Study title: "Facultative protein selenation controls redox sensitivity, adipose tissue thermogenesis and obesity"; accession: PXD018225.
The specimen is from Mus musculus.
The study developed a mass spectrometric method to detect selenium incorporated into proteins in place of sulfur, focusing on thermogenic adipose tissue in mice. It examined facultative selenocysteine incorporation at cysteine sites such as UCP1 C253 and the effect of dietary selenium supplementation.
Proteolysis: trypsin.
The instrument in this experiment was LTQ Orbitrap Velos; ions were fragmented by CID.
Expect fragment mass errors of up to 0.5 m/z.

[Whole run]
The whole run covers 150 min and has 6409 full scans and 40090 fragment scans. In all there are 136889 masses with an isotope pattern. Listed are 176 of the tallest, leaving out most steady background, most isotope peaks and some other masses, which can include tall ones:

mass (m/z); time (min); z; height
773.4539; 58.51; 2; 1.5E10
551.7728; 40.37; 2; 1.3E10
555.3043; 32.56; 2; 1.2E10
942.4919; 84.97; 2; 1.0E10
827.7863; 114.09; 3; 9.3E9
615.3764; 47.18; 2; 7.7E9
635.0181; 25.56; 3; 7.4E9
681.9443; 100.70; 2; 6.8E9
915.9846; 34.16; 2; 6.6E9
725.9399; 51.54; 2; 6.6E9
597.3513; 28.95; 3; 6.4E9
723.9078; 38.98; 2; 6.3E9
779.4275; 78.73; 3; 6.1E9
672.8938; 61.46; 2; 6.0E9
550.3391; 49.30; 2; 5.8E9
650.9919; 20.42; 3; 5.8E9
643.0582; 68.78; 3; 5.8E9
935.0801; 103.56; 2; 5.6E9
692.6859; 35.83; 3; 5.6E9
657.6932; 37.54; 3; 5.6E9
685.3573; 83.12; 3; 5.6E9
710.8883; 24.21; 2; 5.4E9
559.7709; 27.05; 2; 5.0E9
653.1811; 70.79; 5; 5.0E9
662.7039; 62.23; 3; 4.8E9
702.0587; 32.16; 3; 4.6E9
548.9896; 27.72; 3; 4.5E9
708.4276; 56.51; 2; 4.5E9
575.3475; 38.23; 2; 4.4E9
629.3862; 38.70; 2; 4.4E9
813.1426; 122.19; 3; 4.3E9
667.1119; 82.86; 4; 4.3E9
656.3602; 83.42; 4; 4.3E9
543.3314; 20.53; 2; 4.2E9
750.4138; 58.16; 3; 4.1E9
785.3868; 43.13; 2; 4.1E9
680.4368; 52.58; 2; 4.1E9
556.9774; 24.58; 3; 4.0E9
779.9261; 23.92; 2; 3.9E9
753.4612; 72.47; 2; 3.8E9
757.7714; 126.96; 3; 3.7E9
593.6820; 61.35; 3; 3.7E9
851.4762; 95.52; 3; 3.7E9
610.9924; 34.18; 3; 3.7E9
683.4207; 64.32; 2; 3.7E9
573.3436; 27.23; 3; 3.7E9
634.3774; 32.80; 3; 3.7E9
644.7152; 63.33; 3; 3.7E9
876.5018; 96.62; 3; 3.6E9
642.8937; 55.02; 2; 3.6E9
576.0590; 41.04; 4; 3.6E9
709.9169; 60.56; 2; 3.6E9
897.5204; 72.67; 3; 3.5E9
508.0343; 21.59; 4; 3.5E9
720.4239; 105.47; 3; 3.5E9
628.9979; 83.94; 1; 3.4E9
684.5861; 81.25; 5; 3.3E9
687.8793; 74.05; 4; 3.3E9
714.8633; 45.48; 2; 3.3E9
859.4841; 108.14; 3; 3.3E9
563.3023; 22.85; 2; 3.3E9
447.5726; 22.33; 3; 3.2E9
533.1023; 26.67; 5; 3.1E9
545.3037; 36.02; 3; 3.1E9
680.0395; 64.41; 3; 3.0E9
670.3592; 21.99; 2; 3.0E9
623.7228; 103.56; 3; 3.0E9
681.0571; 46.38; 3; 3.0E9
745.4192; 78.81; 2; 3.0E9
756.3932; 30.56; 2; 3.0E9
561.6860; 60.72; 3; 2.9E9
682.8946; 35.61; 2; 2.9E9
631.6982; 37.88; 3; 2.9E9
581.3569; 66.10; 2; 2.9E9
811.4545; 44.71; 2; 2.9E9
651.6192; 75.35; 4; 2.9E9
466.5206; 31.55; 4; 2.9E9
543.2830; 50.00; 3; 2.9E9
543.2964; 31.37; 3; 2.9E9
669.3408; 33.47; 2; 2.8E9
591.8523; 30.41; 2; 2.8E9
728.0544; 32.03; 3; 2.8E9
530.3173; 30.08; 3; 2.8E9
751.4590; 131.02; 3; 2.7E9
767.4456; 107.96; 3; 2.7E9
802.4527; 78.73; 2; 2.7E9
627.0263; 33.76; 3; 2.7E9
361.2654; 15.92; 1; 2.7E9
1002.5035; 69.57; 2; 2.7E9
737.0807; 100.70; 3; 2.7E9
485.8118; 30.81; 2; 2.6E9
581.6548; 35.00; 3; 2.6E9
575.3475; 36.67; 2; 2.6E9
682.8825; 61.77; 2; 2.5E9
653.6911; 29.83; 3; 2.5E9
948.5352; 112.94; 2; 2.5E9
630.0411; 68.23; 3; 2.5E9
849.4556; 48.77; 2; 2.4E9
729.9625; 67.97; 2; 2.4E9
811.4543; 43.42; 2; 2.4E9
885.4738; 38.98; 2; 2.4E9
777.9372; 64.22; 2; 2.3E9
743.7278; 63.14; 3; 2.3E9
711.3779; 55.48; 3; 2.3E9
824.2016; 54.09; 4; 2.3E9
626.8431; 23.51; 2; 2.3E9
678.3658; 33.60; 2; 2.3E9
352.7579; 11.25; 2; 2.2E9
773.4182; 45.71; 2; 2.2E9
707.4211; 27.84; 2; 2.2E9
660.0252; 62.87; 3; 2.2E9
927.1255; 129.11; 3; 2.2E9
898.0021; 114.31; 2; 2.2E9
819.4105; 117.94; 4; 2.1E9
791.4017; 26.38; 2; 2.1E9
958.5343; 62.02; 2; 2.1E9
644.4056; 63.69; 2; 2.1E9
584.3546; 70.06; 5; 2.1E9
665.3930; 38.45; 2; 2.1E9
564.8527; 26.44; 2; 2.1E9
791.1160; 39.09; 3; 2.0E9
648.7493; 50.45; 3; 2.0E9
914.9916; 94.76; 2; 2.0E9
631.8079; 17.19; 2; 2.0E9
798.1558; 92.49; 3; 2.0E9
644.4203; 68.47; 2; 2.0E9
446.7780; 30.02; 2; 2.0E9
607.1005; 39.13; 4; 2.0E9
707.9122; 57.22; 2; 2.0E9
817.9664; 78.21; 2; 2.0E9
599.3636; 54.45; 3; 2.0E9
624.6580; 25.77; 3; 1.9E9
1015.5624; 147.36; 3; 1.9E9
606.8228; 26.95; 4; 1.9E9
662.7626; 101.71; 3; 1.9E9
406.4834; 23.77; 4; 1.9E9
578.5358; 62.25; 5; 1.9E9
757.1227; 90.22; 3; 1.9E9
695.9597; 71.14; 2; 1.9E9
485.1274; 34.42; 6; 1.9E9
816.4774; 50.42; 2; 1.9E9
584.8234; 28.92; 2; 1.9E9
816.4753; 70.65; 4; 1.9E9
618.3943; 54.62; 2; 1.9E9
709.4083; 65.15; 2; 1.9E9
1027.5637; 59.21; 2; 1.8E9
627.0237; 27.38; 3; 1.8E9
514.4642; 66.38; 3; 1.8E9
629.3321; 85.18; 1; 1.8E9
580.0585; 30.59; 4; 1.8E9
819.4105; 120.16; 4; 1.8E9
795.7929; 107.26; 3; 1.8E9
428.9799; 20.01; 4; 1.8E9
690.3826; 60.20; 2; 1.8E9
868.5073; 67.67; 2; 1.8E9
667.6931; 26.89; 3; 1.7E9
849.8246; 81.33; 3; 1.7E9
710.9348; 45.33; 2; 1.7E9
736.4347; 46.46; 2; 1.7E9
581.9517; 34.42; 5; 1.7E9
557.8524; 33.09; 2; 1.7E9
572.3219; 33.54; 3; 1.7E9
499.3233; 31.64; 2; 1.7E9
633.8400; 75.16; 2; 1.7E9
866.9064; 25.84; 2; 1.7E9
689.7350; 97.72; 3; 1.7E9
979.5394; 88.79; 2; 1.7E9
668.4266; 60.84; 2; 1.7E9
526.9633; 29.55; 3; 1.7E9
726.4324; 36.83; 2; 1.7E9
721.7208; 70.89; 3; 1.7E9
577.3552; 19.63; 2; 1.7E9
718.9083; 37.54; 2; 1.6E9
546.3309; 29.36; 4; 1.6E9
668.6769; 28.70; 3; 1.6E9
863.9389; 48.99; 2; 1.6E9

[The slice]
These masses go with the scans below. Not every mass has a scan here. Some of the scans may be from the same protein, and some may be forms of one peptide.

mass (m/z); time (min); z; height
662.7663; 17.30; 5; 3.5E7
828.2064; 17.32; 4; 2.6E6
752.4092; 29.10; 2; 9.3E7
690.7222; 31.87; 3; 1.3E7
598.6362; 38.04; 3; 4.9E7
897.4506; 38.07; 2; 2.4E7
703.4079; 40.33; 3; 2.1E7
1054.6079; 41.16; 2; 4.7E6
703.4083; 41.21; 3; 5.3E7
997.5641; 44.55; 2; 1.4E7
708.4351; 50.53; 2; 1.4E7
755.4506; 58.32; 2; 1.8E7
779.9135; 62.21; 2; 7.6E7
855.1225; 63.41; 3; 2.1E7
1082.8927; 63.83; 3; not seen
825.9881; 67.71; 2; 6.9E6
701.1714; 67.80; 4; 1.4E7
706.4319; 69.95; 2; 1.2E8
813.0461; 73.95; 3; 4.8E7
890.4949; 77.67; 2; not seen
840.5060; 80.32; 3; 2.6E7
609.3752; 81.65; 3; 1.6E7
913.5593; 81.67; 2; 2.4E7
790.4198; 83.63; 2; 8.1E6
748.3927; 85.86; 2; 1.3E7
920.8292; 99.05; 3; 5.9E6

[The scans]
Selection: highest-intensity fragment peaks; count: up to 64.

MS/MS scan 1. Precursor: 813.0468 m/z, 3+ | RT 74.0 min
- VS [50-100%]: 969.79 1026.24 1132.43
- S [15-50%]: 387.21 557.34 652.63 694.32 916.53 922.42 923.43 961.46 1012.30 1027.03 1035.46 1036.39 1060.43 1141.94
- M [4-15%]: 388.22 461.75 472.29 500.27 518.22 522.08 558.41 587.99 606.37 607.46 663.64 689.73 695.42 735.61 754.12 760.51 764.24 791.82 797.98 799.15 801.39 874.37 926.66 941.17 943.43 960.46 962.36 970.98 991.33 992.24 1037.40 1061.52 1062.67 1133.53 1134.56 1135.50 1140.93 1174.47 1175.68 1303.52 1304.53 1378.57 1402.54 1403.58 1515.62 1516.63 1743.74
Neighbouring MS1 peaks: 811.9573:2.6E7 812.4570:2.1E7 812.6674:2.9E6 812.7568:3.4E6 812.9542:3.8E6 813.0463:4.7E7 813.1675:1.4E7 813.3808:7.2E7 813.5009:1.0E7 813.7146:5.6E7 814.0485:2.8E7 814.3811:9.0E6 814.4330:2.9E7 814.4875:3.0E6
Putative peptide: (tmt)-SC(nem)C(nem)TSVNEVIC(nem)HGIPDR
Estimated probability: 99%
Protein: Methionine aminopeptidase 1 (Metap1, Q8BP48)
Peak identities:
1026.24	b14++
1132.43	b16++
969.79	b13++
652.63	b8++
557.34	y5
922.42	y7
1035.46	y8
387.21	y3
1060.43	b6
1036.39	y8 iso1
923.43	y7 iso1
961.46	b5
694.32	y6
1061.52	b6 iso1
558.41	y5 iso1
1402.54	b9
941.17	b12++
1134.56	y9
461.75	y7++
1403.58	b9 iso1
943.43	b5-H2O
962.36	b5 iso1
1303.52	b8
874.37	b4
500.27	y4
1515.62	b10
1743.74	b11
960.46	b13-H2O++
522.08	y13+++
1135.50	y9 iso1
388.22	y3 iso1
518.22	y8++
1174.47	b7

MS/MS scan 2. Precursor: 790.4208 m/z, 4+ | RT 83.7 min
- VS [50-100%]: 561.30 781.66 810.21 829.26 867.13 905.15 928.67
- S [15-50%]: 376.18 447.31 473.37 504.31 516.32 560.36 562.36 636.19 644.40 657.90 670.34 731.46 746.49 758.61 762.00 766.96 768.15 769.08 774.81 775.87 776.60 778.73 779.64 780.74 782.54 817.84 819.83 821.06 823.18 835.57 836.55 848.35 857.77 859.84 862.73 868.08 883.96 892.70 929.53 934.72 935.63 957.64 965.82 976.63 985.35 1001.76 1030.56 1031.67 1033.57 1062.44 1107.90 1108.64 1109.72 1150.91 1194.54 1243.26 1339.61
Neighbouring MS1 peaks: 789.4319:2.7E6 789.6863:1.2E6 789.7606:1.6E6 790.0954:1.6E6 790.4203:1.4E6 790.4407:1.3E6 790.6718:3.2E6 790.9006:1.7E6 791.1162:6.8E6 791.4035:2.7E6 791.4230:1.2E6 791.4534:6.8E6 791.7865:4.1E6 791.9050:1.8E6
Putative peptide: (tmt)-HLVGGERDPMNLFAFGDVDGAGINAK(tmt)
Estimated probability: 98%
Protein: NHL repeat-containing protein 2 (Nhlrc2, Q8BZW8)
Peak identities:
829.26	b22+++
928.67	b25+++
867.13	b23+++
561.30	y3
810.21	b21+++
905.15	b24+++
376.18	y1
1243.26	b22++
883.96	b14++
957.64	b15++
657.90	b16+++
731.46	y5
1033.57	y18++
1150.91	b19++
985.35	y17++
562.36	y3 iso1
848.35	b13++
862.73	y15++
774.81	b12++
447.31	y2

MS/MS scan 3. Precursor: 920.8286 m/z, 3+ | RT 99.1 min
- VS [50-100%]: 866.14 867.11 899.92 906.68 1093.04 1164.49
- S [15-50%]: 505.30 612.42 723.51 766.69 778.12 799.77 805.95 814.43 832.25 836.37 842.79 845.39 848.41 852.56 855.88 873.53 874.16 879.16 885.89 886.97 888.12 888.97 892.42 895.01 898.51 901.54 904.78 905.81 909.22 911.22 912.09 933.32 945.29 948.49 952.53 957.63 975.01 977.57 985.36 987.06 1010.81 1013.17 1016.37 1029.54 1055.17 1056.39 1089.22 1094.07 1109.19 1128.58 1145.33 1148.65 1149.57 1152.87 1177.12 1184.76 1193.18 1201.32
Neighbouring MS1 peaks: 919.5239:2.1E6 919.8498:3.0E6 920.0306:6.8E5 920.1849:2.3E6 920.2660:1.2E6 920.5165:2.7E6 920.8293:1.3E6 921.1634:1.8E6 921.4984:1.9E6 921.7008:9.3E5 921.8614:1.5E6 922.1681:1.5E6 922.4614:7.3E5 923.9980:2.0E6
Putative peptide: (tmt)-ANTVYGLGFASEQQLTQFAEK(tmt)
Estimated probability: 90%
Protein: Homer protein homolog 3 (Homer3, Q99JP6)
Peak identities:
1093.04	b18++
1193.18	b20++
1128.58	b19++
904.78	b15++
505.30	y2
952.53	y6
723.51	y4
848.41	b14++
948.49	b7
612.42	b10++

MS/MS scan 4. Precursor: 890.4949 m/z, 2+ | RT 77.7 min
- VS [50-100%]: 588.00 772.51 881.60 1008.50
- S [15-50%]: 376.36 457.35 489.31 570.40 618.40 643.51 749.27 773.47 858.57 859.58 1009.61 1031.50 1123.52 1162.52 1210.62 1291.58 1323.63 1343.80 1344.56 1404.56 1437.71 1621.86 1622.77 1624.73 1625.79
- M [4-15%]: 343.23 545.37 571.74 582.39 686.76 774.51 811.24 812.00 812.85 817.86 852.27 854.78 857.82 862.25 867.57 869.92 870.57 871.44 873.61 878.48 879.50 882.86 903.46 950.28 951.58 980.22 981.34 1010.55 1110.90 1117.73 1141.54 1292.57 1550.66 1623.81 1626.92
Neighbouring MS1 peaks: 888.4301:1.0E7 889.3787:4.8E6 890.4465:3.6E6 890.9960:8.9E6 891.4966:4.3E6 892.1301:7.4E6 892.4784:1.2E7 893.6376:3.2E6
Putative peptide: (tmt)-INLSDMQMEIK(tmt)
Estimated probability: 99%
Protein: Vesicle-trafficking protein SEC22a (Sec22a, Q8BH47)
Peak identities:
772.51	b5
1008.50	y6
881.60	p-H2O++
1291.58	b9
1437.71	y10
1404.56	b10
1210.62	y8
489.31	y2
1031.50	b7
749.27	y4
1009.61	y6 iso1
1123.52	y7
618.40	y3
376.36	y1
1162.52	b8
1323.63	y9
773.47	b5 iso1
457.35	b2
570.40	b3
343.23	b1
1292.57	b9 iso1
903.46	b6

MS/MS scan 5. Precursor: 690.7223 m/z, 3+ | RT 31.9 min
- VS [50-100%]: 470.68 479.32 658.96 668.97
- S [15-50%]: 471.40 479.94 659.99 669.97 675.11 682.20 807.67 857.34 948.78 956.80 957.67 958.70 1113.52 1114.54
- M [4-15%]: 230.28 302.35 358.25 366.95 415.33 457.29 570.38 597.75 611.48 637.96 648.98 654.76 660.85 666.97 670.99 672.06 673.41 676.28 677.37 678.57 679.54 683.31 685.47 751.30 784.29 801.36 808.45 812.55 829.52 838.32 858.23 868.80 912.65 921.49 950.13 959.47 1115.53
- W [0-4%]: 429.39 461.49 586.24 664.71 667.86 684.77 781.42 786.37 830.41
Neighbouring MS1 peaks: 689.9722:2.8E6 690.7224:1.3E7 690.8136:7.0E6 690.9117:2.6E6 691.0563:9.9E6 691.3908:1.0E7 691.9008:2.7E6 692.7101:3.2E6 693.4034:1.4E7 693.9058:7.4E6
Putative peptide: (tmt)-QVLIC(nem)SDQPEAK(tmt)R
Estimated probability: 99%
Protein: Metalloreductase STEAP3 (Steap3, Q8CI59)
Peak identities:
479.32	y6++
1113.52	b7
957.67	y6
857.34	y12++
948.78	b12++
807.67	y11++
570.38	b3
751.30	y10++
415.33	y5++
358.25	b1
457.29	b2
812.55	y5-NH3
302.35	y3++
366.95	y4++
829.52	y5
429.39	a2

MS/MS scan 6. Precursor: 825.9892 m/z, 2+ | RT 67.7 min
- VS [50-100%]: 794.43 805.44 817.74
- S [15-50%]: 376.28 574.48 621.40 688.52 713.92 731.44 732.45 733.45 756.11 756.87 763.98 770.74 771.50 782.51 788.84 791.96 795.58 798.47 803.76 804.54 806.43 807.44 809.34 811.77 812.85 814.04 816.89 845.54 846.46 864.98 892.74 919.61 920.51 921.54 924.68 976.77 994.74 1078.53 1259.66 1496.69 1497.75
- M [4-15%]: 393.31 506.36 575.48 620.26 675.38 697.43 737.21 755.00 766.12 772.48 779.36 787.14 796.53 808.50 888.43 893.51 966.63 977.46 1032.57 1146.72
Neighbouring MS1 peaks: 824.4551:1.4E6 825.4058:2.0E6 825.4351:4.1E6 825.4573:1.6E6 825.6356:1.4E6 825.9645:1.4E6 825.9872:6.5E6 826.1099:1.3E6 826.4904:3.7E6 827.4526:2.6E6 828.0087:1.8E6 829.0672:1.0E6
Putative peptide: (tmt)-YLNWIGTPTK(tmt)
Estimated probability: 99%
Protein: 6-phosphofructo-2-kinase/fructose-2,6-bisphosphatase 1 (Pfkfb1, P70266)
Peak identities:
732.45	y5
574.48	y3
919.61	b5
976.77	b6
845.54	y6
376.28	y1
575.48	y3 iso1
393.31	b1
506.36	b2
675.38	y4
620.26	b3

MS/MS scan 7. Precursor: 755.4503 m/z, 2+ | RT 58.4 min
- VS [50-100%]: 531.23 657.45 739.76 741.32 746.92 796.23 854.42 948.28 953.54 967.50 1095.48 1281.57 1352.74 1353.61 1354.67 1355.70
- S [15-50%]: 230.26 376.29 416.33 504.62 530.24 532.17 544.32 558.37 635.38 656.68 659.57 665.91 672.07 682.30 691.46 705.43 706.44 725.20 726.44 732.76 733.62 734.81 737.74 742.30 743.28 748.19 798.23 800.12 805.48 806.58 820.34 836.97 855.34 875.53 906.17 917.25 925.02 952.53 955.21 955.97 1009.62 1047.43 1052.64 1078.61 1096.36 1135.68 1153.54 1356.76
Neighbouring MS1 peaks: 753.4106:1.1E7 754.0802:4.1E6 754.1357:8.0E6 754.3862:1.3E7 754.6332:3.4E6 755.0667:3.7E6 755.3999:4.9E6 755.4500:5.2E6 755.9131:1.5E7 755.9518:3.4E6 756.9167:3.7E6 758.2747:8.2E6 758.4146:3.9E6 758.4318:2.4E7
Putative peptide: (tmt)-TQVFGLMQK(tmt)
Estimated probability: 90%
Protein: Integrin alpha-M (Itgam, P05555)
Peak identities:
805.48	y5
530.24	a3
558.37	b3
875.53	b6
952.53	y6
635.38	y3
376.29	y1
705.43	b4

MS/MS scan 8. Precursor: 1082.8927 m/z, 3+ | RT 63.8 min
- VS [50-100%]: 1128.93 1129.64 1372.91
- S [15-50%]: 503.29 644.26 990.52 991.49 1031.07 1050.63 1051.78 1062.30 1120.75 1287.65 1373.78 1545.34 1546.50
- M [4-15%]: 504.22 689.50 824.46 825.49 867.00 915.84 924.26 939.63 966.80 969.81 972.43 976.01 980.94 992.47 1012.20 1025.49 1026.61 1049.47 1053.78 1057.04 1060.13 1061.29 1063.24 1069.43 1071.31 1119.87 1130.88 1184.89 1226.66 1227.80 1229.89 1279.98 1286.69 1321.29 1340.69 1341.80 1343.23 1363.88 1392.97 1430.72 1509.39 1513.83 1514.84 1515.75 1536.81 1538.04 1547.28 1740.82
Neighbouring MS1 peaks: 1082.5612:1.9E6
Putative peptide: (tmt)-SADWVSDWSSRPEN(deam)IPPK(tmt)EFHFR
Estimated probability: 80%
Also possible: none of these - 20%
Protein: BCL2/adenovirus E1B 19 kDa protein-interacting protein 3-like (Bnip3l, Q9Z2F7), if the peptide is right
Peak identities:
1372.91	y20++
1128.93	y16++
990.52	b7
503.29	b3
644.26	y8++
1536.81	b22++
1321.29	b19++
924.26	b14++ or b20-H2O+++
1279.98	y19++
1229.89	y18++
867.00	b13++
504.22	b3 iso1
1286.69	y8
1363.88	y20-H2O++
980.94	b15++
976.01	b21+++
1514.84	y10
1515.75	y10 iso1
1740.82	y12
689.50	b4

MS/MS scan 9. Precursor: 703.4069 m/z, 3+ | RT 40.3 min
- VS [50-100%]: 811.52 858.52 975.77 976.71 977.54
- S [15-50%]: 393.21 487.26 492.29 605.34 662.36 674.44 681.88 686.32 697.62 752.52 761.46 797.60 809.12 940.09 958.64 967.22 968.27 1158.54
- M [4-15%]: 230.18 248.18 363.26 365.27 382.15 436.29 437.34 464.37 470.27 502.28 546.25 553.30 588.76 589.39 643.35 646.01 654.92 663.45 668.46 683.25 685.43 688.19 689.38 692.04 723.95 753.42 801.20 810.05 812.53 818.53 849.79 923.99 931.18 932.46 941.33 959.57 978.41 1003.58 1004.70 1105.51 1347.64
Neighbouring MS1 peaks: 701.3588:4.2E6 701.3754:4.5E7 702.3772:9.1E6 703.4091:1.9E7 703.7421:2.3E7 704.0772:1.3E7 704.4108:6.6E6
Putative peptide: (tmt)-YVIGVGNAFNK(tmt)PQSR
Estimated probability: 99%
Protein: Integrin alpha-M (Itgam, P05555)
Peak identities:
811.52	b11++
858.52	y14++
809.12	y13++
752.52	y12++
697.62	p-H2O+++
487.26	y4
492.29	b2
605.34	b3
393.21	b1
674.44	y10++
761.46	b5
662.36	b4
958.64	y6 or b14-H2O++
553.30	y7++
502.28	b8++ or y12+++
1105.51	y7
818.53	b6
932.46	b7
923.99	b13++
1003.58	b8
365.27	a1
470.27	y4-NH3
723.95	y11++
646.01	y9++
663.45	b4 iso1
1347.64	y10
588.76	y8++
1004.70	b8 iso1
464.37	a2

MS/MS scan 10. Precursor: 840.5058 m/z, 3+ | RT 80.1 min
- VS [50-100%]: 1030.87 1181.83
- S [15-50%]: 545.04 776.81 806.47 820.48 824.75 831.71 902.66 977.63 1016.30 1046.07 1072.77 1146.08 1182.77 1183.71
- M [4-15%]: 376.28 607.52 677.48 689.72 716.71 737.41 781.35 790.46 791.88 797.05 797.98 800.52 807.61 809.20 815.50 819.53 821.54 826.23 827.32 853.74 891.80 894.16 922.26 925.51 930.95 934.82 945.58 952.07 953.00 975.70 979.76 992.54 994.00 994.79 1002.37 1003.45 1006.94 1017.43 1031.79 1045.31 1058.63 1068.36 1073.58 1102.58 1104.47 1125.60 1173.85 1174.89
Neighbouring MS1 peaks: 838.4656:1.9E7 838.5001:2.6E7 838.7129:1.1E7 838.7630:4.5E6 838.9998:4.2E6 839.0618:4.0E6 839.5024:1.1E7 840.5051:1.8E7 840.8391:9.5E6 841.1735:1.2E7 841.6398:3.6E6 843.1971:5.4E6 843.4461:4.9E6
Putative peptide: (tmt)-SLGETQLALSSDLK(tmt)ELK(tmt)
Estimated probability: 99%
Protein: Cytoskeleton-associated protein 4 (Ckap4, Q8BMK4)
Peak identities:
545.04	y5++
1016.30	b15++
1072.77	b16++
689.72	y8++
376.28	y1
716.71	b12++
975.70	y4

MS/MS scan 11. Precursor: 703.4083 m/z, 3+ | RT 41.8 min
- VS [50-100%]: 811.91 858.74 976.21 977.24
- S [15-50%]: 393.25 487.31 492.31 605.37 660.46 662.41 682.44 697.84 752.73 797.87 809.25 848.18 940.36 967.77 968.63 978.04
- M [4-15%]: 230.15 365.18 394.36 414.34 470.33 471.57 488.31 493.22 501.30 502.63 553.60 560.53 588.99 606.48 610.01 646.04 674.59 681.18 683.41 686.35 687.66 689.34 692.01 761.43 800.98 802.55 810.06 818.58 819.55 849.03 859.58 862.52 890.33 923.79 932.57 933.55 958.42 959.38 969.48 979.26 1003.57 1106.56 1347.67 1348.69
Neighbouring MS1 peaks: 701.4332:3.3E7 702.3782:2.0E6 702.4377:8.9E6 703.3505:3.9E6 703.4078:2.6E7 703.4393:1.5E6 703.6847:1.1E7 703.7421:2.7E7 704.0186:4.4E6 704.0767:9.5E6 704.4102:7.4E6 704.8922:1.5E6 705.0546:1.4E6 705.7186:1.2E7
The same precursor as scan 9, but 2 min later. Shared peaks include scan 9's y7++, y8++, y9++, y10, y10++, y12++, y13++ and y14++.
Putative peptide: (tmt)-YVIGVGNAFNK(tmt)PQSR
Estimated probability: 99%
Protein: Integrin alpha-M (Itgam, P05555)
Peak identities:
811.91	b11++
858.74	y14++
809.25	y13++
752.73	y12++
967.77	b14++
487.31	y4
605.37	b3
492.31	b2
393.25	b1
662.41	b4
932.57	b7
553.60	y7++
674.59	y10++
588.99	y8++
761.43	b5
933.55	b7 iso1
646.04	y9++
493.22	b2 iso1
470.33	y4-NH3
606.48	b3 iso1
488.31	y4 iso1
1003.57	b8
818.58	b6
365.18	a1
1347.67	y10
1348.69	y10 iso1
802.55	b11-H2O++
394.36	b1 iso1

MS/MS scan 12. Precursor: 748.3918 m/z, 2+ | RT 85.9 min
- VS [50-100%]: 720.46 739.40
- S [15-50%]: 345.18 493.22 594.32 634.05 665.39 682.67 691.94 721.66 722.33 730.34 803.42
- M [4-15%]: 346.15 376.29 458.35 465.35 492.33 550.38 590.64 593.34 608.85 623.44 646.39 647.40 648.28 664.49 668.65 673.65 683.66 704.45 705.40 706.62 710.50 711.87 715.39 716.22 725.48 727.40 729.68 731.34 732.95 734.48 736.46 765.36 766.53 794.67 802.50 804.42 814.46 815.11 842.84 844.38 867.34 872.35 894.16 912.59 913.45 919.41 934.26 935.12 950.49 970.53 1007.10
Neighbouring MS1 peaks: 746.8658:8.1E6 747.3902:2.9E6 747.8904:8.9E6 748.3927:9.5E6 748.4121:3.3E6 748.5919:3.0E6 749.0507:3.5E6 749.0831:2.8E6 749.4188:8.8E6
Putative peptide: not identified

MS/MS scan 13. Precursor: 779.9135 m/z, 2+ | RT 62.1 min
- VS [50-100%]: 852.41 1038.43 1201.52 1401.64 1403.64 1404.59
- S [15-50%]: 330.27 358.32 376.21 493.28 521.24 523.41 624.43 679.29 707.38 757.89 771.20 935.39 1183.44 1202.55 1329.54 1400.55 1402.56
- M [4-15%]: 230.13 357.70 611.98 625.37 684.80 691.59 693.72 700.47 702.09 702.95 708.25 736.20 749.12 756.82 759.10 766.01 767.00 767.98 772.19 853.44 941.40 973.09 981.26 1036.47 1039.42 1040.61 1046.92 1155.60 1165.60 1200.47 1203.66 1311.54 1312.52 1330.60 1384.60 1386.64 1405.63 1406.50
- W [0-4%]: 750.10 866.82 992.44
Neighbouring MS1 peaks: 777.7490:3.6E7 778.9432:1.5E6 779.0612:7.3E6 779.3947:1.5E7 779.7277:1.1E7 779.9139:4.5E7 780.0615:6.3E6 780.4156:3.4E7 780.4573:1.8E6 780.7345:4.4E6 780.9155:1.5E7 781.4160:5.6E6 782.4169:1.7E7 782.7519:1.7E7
Putative peptide: (tmt)-QYWC(nem)TFK(tmt)
Estimated probability: 99%
Protein: Fermitin family homolog 2 (Fermt2, Q8CIB5)
Peak identities:
1201.52	y6
1038.43	y5
852.41	y4
358.32	b1 or y1-H2O
771.20	p-H2O++
376.21	y1
521.24	b2
707.38	b3
1183.44	b6
624.43	y3
679.29	a3
330.27	a1
493.28	a2
935.39	b4
523.41	y2
1202.55	y6 iso1
1039.42	y5 iso1
1036.47	b5
1155.60	a6
853.44	y4 iso1
625.37	y3 iso1
1165.60	b6-H2O
708.25	b3 iso1

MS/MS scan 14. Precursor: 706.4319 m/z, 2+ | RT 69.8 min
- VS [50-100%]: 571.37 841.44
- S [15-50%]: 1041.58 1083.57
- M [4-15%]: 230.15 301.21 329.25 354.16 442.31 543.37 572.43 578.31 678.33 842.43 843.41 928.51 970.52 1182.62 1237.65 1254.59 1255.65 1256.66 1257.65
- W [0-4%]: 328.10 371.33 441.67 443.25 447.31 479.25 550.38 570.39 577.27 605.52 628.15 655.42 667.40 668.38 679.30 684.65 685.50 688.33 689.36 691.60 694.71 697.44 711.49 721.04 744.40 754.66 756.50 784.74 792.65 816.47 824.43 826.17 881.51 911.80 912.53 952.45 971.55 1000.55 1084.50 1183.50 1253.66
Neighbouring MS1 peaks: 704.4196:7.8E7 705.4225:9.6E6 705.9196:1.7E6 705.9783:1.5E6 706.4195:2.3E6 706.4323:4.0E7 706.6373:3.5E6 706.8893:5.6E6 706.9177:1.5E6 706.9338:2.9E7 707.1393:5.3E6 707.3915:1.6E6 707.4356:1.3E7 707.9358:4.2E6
Putative peptide: (tmt)-VLEPPYLPVR
Estimated probability: 99%
Protein: Lysyl oxidase homolog 1 (Loxl1, P97873)
Peak identities:
841.44	y7
571.37	b3
1083.57	y9
1041.58	b7
329.25	b1
442.31	b2
842.43	y7 iso1
970.52	y8
543.37	a3
928.51	b6
301.21	a1
1237.65	b9
354.16	y3-NH3
572.43	b3 iso1
824.43	y7-NH3
1084.50	y9 iso1
697.44	p-H2O++
668.38	b4
744.40	y6
971.55	y8 iso1
371.33	y3
443.25	b2 iso1

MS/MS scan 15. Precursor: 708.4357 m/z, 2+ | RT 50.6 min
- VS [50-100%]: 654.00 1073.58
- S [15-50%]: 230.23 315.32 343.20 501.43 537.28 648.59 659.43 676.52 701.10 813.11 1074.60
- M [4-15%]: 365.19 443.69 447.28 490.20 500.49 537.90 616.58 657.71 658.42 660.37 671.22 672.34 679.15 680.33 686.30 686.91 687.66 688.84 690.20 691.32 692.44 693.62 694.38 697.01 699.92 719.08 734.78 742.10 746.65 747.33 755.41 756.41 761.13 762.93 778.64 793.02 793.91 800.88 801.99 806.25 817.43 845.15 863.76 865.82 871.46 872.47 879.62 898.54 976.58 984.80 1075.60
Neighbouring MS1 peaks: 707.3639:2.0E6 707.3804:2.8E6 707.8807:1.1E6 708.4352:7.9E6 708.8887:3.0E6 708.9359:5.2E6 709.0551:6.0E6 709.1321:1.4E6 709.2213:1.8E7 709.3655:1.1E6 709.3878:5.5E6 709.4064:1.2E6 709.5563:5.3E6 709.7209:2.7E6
Putative peptide: no peptide assigned

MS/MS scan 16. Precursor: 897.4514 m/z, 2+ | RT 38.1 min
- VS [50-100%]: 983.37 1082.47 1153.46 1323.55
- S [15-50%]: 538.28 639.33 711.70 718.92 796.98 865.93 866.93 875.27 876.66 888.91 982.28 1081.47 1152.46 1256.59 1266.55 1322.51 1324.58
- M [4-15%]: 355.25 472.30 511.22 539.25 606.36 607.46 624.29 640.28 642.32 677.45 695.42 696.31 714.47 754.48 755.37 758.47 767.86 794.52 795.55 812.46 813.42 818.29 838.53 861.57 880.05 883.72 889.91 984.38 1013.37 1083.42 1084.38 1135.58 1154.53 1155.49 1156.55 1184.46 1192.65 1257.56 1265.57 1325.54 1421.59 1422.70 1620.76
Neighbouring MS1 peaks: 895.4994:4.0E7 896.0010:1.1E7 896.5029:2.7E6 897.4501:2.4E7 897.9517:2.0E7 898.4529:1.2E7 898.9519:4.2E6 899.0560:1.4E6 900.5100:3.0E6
Putative peptide: TTGLVGLAVC(nem)DTPHER
Estimated probability: 99%
Protein: NADH dehydrogenase [ubiquinone] 1 alpha subcomplex subunit 5 (Ndufa5, Q9CPP6)
Peak identities:
982.28	y7
1081.47	y8
1152.46	y9
1322.51	y11
639.33	y5
538.28	y4
1256.59	b12
640.28	y5 iso1
1257.56	b12 iso1
695.42	b8-H2O
511.22	b6-H2O
624.29	b7-H2O or y10-H2O++
754.48	y6
1155.49	b11
812.46	b9
794.52	b9-H2O
1421.59	y12
642.32	b7
767.86	y13++
355.25	b4-H2O
472.30	b5
1135.58	y9-NH3
1265.57	y10

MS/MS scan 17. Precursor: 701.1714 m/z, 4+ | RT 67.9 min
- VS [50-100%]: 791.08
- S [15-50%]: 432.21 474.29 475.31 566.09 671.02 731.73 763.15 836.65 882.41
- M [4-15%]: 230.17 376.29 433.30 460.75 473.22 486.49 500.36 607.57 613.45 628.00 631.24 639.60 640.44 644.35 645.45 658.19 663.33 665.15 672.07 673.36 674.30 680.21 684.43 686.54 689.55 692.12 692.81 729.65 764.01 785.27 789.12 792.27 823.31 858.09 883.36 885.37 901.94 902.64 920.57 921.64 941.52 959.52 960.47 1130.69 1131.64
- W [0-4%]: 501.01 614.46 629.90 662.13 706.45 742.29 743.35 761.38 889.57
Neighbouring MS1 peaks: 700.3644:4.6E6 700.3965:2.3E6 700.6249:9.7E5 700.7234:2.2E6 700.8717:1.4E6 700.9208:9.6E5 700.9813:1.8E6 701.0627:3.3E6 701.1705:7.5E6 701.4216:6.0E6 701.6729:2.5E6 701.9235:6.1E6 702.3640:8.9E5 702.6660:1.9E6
Putative peptide: (tmt)-SDPK(tmt)LPEDAIFPLPPPRPK(tmt)
Estimated probability: 99%
Protein: ADP-ribosylation factor-binding protein GGA1 (Gga1, Q8R0H9)
Peak identities:
791.08	y17+++
671.02	b8++
432.21	b2
731.73	y11++
763.15	b10++
566.09	y8++
836.65	b11++
920.57	y6
500.36	b5++
639.60	y9++ or y15+++
473.22	y2
460.75	y6++
1130.69	y8
433.30	b2 iso1
789.12	y12++
921.64	y6 iso1
941.52	b13++
1131.64	y8 iso1
376.29	y1
706.45	b9++

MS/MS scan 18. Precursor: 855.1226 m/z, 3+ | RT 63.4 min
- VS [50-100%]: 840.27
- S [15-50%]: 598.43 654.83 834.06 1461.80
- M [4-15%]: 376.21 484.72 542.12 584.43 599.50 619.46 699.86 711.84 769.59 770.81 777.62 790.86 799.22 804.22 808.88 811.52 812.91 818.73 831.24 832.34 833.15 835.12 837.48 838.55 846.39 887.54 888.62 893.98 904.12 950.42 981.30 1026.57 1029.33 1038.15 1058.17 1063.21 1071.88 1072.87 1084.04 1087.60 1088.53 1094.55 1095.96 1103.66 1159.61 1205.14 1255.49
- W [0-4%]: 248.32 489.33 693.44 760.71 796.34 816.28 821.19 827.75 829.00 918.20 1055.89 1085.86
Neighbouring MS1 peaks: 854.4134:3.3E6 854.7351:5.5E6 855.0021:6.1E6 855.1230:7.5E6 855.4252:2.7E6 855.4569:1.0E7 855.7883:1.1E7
Putative peptide: unknown

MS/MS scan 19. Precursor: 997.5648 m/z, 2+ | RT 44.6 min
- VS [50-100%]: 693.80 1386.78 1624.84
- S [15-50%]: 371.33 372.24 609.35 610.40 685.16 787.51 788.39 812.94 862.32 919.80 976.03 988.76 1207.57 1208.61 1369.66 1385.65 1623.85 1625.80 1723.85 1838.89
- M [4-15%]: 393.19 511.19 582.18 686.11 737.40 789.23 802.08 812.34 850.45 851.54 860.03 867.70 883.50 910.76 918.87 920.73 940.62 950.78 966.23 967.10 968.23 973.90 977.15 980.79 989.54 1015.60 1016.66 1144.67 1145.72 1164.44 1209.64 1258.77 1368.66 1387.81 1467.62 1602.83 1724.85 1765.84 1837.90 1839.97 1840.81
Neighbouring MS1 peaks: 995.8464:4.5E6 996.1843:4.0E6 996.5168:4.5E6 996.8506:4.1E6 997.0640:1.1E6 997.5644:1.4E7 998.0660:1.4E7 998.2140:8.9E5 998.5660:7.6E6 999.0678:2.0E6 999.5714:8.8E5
Putative peptide: (tmt)-YTDQLK(tmt)PFGDVPR
Estimated probability: 99%
Protein: Glypican-6 (Gpc6, Q9R087)
Peak identities:
693.80	y10++
609.35	b3
371.33	y3
787.51	y7
1385.65	y10
1623.85	b10
1207.57	b6
788.39	y7 iso1
862.32	b11++
610.40	b3 iso1
372.24	y3 iso1
988.76	p-H2O++
737.40	b4
1144.67	y8
1368.66	y10-NH3
1145.72	y8 iso1
393.19	b1
850.45	b5
910.76	b12++

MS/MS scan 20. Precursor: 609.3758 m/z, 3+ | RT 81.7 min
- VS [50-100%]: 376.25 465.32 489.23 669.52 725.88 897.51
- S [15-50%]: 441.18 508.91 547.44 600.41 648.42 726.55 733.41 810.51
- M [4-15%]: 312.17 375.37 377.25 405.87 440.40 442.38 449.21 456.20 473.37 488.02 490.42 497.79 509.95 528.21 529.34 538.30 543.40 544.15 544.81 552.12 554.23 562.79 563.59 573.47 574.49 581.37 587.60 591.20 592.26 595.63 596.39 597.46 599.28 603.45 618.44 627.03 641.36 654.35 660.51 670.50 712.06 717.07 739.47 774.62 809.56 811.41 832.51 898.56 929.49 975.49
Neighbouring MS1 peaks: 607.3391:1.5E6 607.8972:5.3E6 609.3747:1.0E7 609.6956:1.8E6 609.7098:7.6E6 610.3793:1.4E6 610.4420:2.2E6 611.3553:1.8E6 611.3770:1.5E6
Putative peptide: (tmt)-LVSPLASPVDEIK(tmt)
Estimated probability: 99%
Protein: Protein ELYS (Ahctf1, Q8CJF7)
Peak identities:
725.88	b12++
376.25	y1
669.52	b11++
897.51	b7
465.32	y6++
489.23	y2
810.51	b6
547.44	b9++
733.41	y4
508.91	y7++
600.41	y3-H2O
929.49	y6
449.21	b7++
898.56	b7 iso1
660.51	b11-H2O++
618.44	y3
739.47	b5
544.81	y8++
603.45	p-H2O+++
405.87	b6++
377.25	y1 iso1
811.41	b6 iso1
717.07	b12-H2O++
490.42	y2 iso1
832.51	y5
497.79	b8++

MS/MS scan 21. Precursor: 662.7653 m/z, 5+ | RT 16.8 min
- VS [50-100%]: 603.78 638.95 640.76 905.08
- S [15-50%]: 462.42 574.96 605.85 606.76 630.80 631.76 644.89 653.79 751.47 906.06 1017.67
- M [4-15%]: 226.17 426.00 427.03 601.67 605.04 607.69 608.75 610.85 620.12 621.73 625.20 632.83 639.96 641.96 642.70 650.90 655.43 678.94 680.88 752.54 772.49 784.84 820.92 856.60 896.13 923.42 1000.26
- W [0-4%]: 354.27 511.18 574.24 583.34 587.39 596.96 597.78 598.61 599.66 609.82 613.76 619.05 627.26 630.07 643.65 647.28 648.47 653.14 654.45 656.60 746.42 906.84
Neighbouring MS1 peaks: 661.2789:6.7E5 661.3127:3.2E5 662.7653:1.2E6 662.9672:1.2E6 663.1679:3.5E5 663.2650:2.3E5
Putative peptide: (tmt)-K(tmt)PPAAPQQPQPPAPHPPQHPQNQAHR
Estimated probability: 99%
Protein: Cytoskeleton-associated protein 4 (Ckap4, Q8BMK4)
Peak identities:
905.08	y16++
638.95	b8++
603.78	y16+++
751.47	b10++
462.42	b5++
574.96	b7++
1017.67	y18++
856.60	y15++
426.00	y7++
820.92	b19+++
655.43	y11++
625.20	y5
772.49	y13++
587.39	b1

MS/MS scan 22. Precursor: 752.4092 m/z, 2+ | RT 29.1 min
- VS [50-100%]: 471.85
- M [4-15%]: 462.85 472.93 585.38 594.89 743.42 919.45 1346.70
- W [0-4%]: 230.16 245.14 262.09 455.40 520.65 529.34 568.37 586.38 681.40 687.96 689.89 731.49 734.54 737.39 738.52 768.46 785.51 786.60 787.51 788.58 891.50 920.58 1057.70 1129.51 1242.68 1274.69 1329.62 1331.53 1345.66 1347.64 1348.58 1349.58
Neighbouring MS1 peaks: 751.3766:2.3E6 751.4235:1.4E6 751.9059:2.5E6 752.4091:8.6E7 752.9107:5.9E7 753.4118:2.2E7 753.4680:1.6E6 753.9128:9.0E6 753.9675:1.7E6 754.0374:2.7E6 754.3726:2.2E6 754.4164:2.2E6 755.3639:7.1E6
Putative peptide: (ac)-SGEMDK(tmt)PLISR
Estimated probability: 99%
Protein: Metalloreductase STEAP3 (Steap3, Q8CI59)
Peak identities:
471.85	y6++
919.45	b6
594.89	y8++
585.38	y5
743.42	p-H2O++
462.85	y6-H2O++
687.96	y10++
1129.51	b8
568.37	y5-NH3
1242.68	b9
1329.62	b10
586.38	y5 iso1
920.58	b6 iso1

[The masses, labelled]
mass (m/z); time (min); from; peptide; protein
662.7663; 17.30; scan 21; (tmt)-K(tmt)PPAAPQQPQPPAPHPPQHPQNQAHR; Ckap4
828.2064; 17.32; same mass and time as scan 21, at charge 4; (tmt)-K(tmt)PPAAPQQPQPPAPHPPQHPQNQAHR; Ckap4
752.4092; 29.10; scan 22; (ac)-SGEMDK(tmt)PLISR; Steap3
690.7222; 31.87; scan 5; (tmt)-QVLIC(nem)SDQPEAK(tmt)R; Steap3
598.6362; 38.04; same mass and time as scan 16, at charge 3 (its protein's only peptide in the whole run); TTGLVGLAVC(nem)DTPHER; Ndufa5 (rests on one peptide)
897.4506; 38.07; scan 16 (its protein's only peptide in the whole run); TTGLVGLAVC(nem)DTPHER; Ndufa5 (rests on one peptide)
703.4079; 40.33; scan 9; (tmt)-YVIGVGNAFNK(tmt)PQSR; Itgam
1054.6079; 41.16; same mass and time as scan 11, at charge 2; (tmt)-YVIGVGNAFNK(tmt)PQSR; Itgam
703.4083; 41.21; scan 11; (tmt)-YVIGVGNAFNK(tmt)PQSR; Itgam
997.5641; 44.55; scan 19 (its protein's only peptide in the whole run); (tmt)-YTDQLK(tmt)PFGDVPR; Gpc6 (rests on one peptide)
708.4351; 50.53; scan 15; unknown; -
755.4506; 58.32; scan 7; (tmt)-TQVFGLMQK(tmt); Itgam
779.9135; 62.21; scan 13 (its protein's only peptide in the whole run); (tmt)-QYWC(nem)TFK(tmt); Fermt2 (rests on one peptide)
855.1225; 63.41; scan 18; unknown; -
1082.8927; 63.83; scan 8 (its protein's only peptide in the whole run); (tmt)-SADWVSDWSSRPEN(deam)IPPK(tmt)EFHFR (uncertain); Bnip3l, if the peptide is right (rests on one peptide)
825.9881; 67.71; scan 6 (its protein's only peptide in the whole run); (tmt)-YLNWIGTPTK(tmt); Pfkfb1 (rests on one peptide)
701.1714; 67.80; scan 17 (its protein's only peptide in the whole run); (tmt)-SDPK(tmt)LPEDAIFPLPPPRPK(tmt); Gga1 (rests on one peptide)
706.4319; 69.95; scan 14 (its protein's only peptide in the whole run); (tmt)-VLEPPYLPVR; Loxl1 (rests on one peptide)
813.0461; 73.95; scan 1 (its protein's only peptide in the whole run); (tmt)-SC(nem)C(nem)TSVNEVIC(nem)HGIPDR; Metap1 (rests on one peptide)
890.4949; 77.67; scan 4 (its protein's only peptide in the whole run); (tmt)-INLSDMQMEIK(tmt); Sec22a (rests on one peptide)
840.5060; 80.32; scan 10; (tmt)-SLGETQLALSSDLK(tmt)ELK(tmt); Ckap4
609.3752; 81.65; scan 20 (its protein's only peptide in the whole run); (tmt)-LVSPLASPVDEIK(tmt); Ahctf1 (rests on one peptide)
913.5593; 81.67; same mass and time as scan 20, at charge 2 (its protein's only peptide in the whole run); (tmt)-LVSPLASPVDEIK(tmt); Ahctf1 (rests on one peptide)
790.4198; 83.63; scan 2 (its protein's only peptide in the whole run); (tmt)-HLVGGERDPMNLFAFGDVDGAGINAK(tmt); Nhlrc2 (rests on one peptide)
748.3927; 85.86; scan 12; unknown; -
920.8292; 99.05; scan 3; (tmt)-ANTVYGLGFASEQQLTQFAEK(tmt); Homer3

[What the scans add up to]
- Scans 5 and 22: 2 peptides of Metalloreductase STEAP3 (Steap3, Q8CI59). These scans cover residues 2-12 and 164-176 of its 488 residues.
- Scans 7, 9 and 11: 2 peptides of Integrin alpha-M (Itgam, P05555). These scans cover residues 283-297 and 702-710 of its 1153 residues.
- Scans 10 and 21: 2 peptides of Cytoskeleton-associated protein 4 (Ckap4, Q8BMK4). These scans cover residues 35-60 and 450-466 of its 575 residues.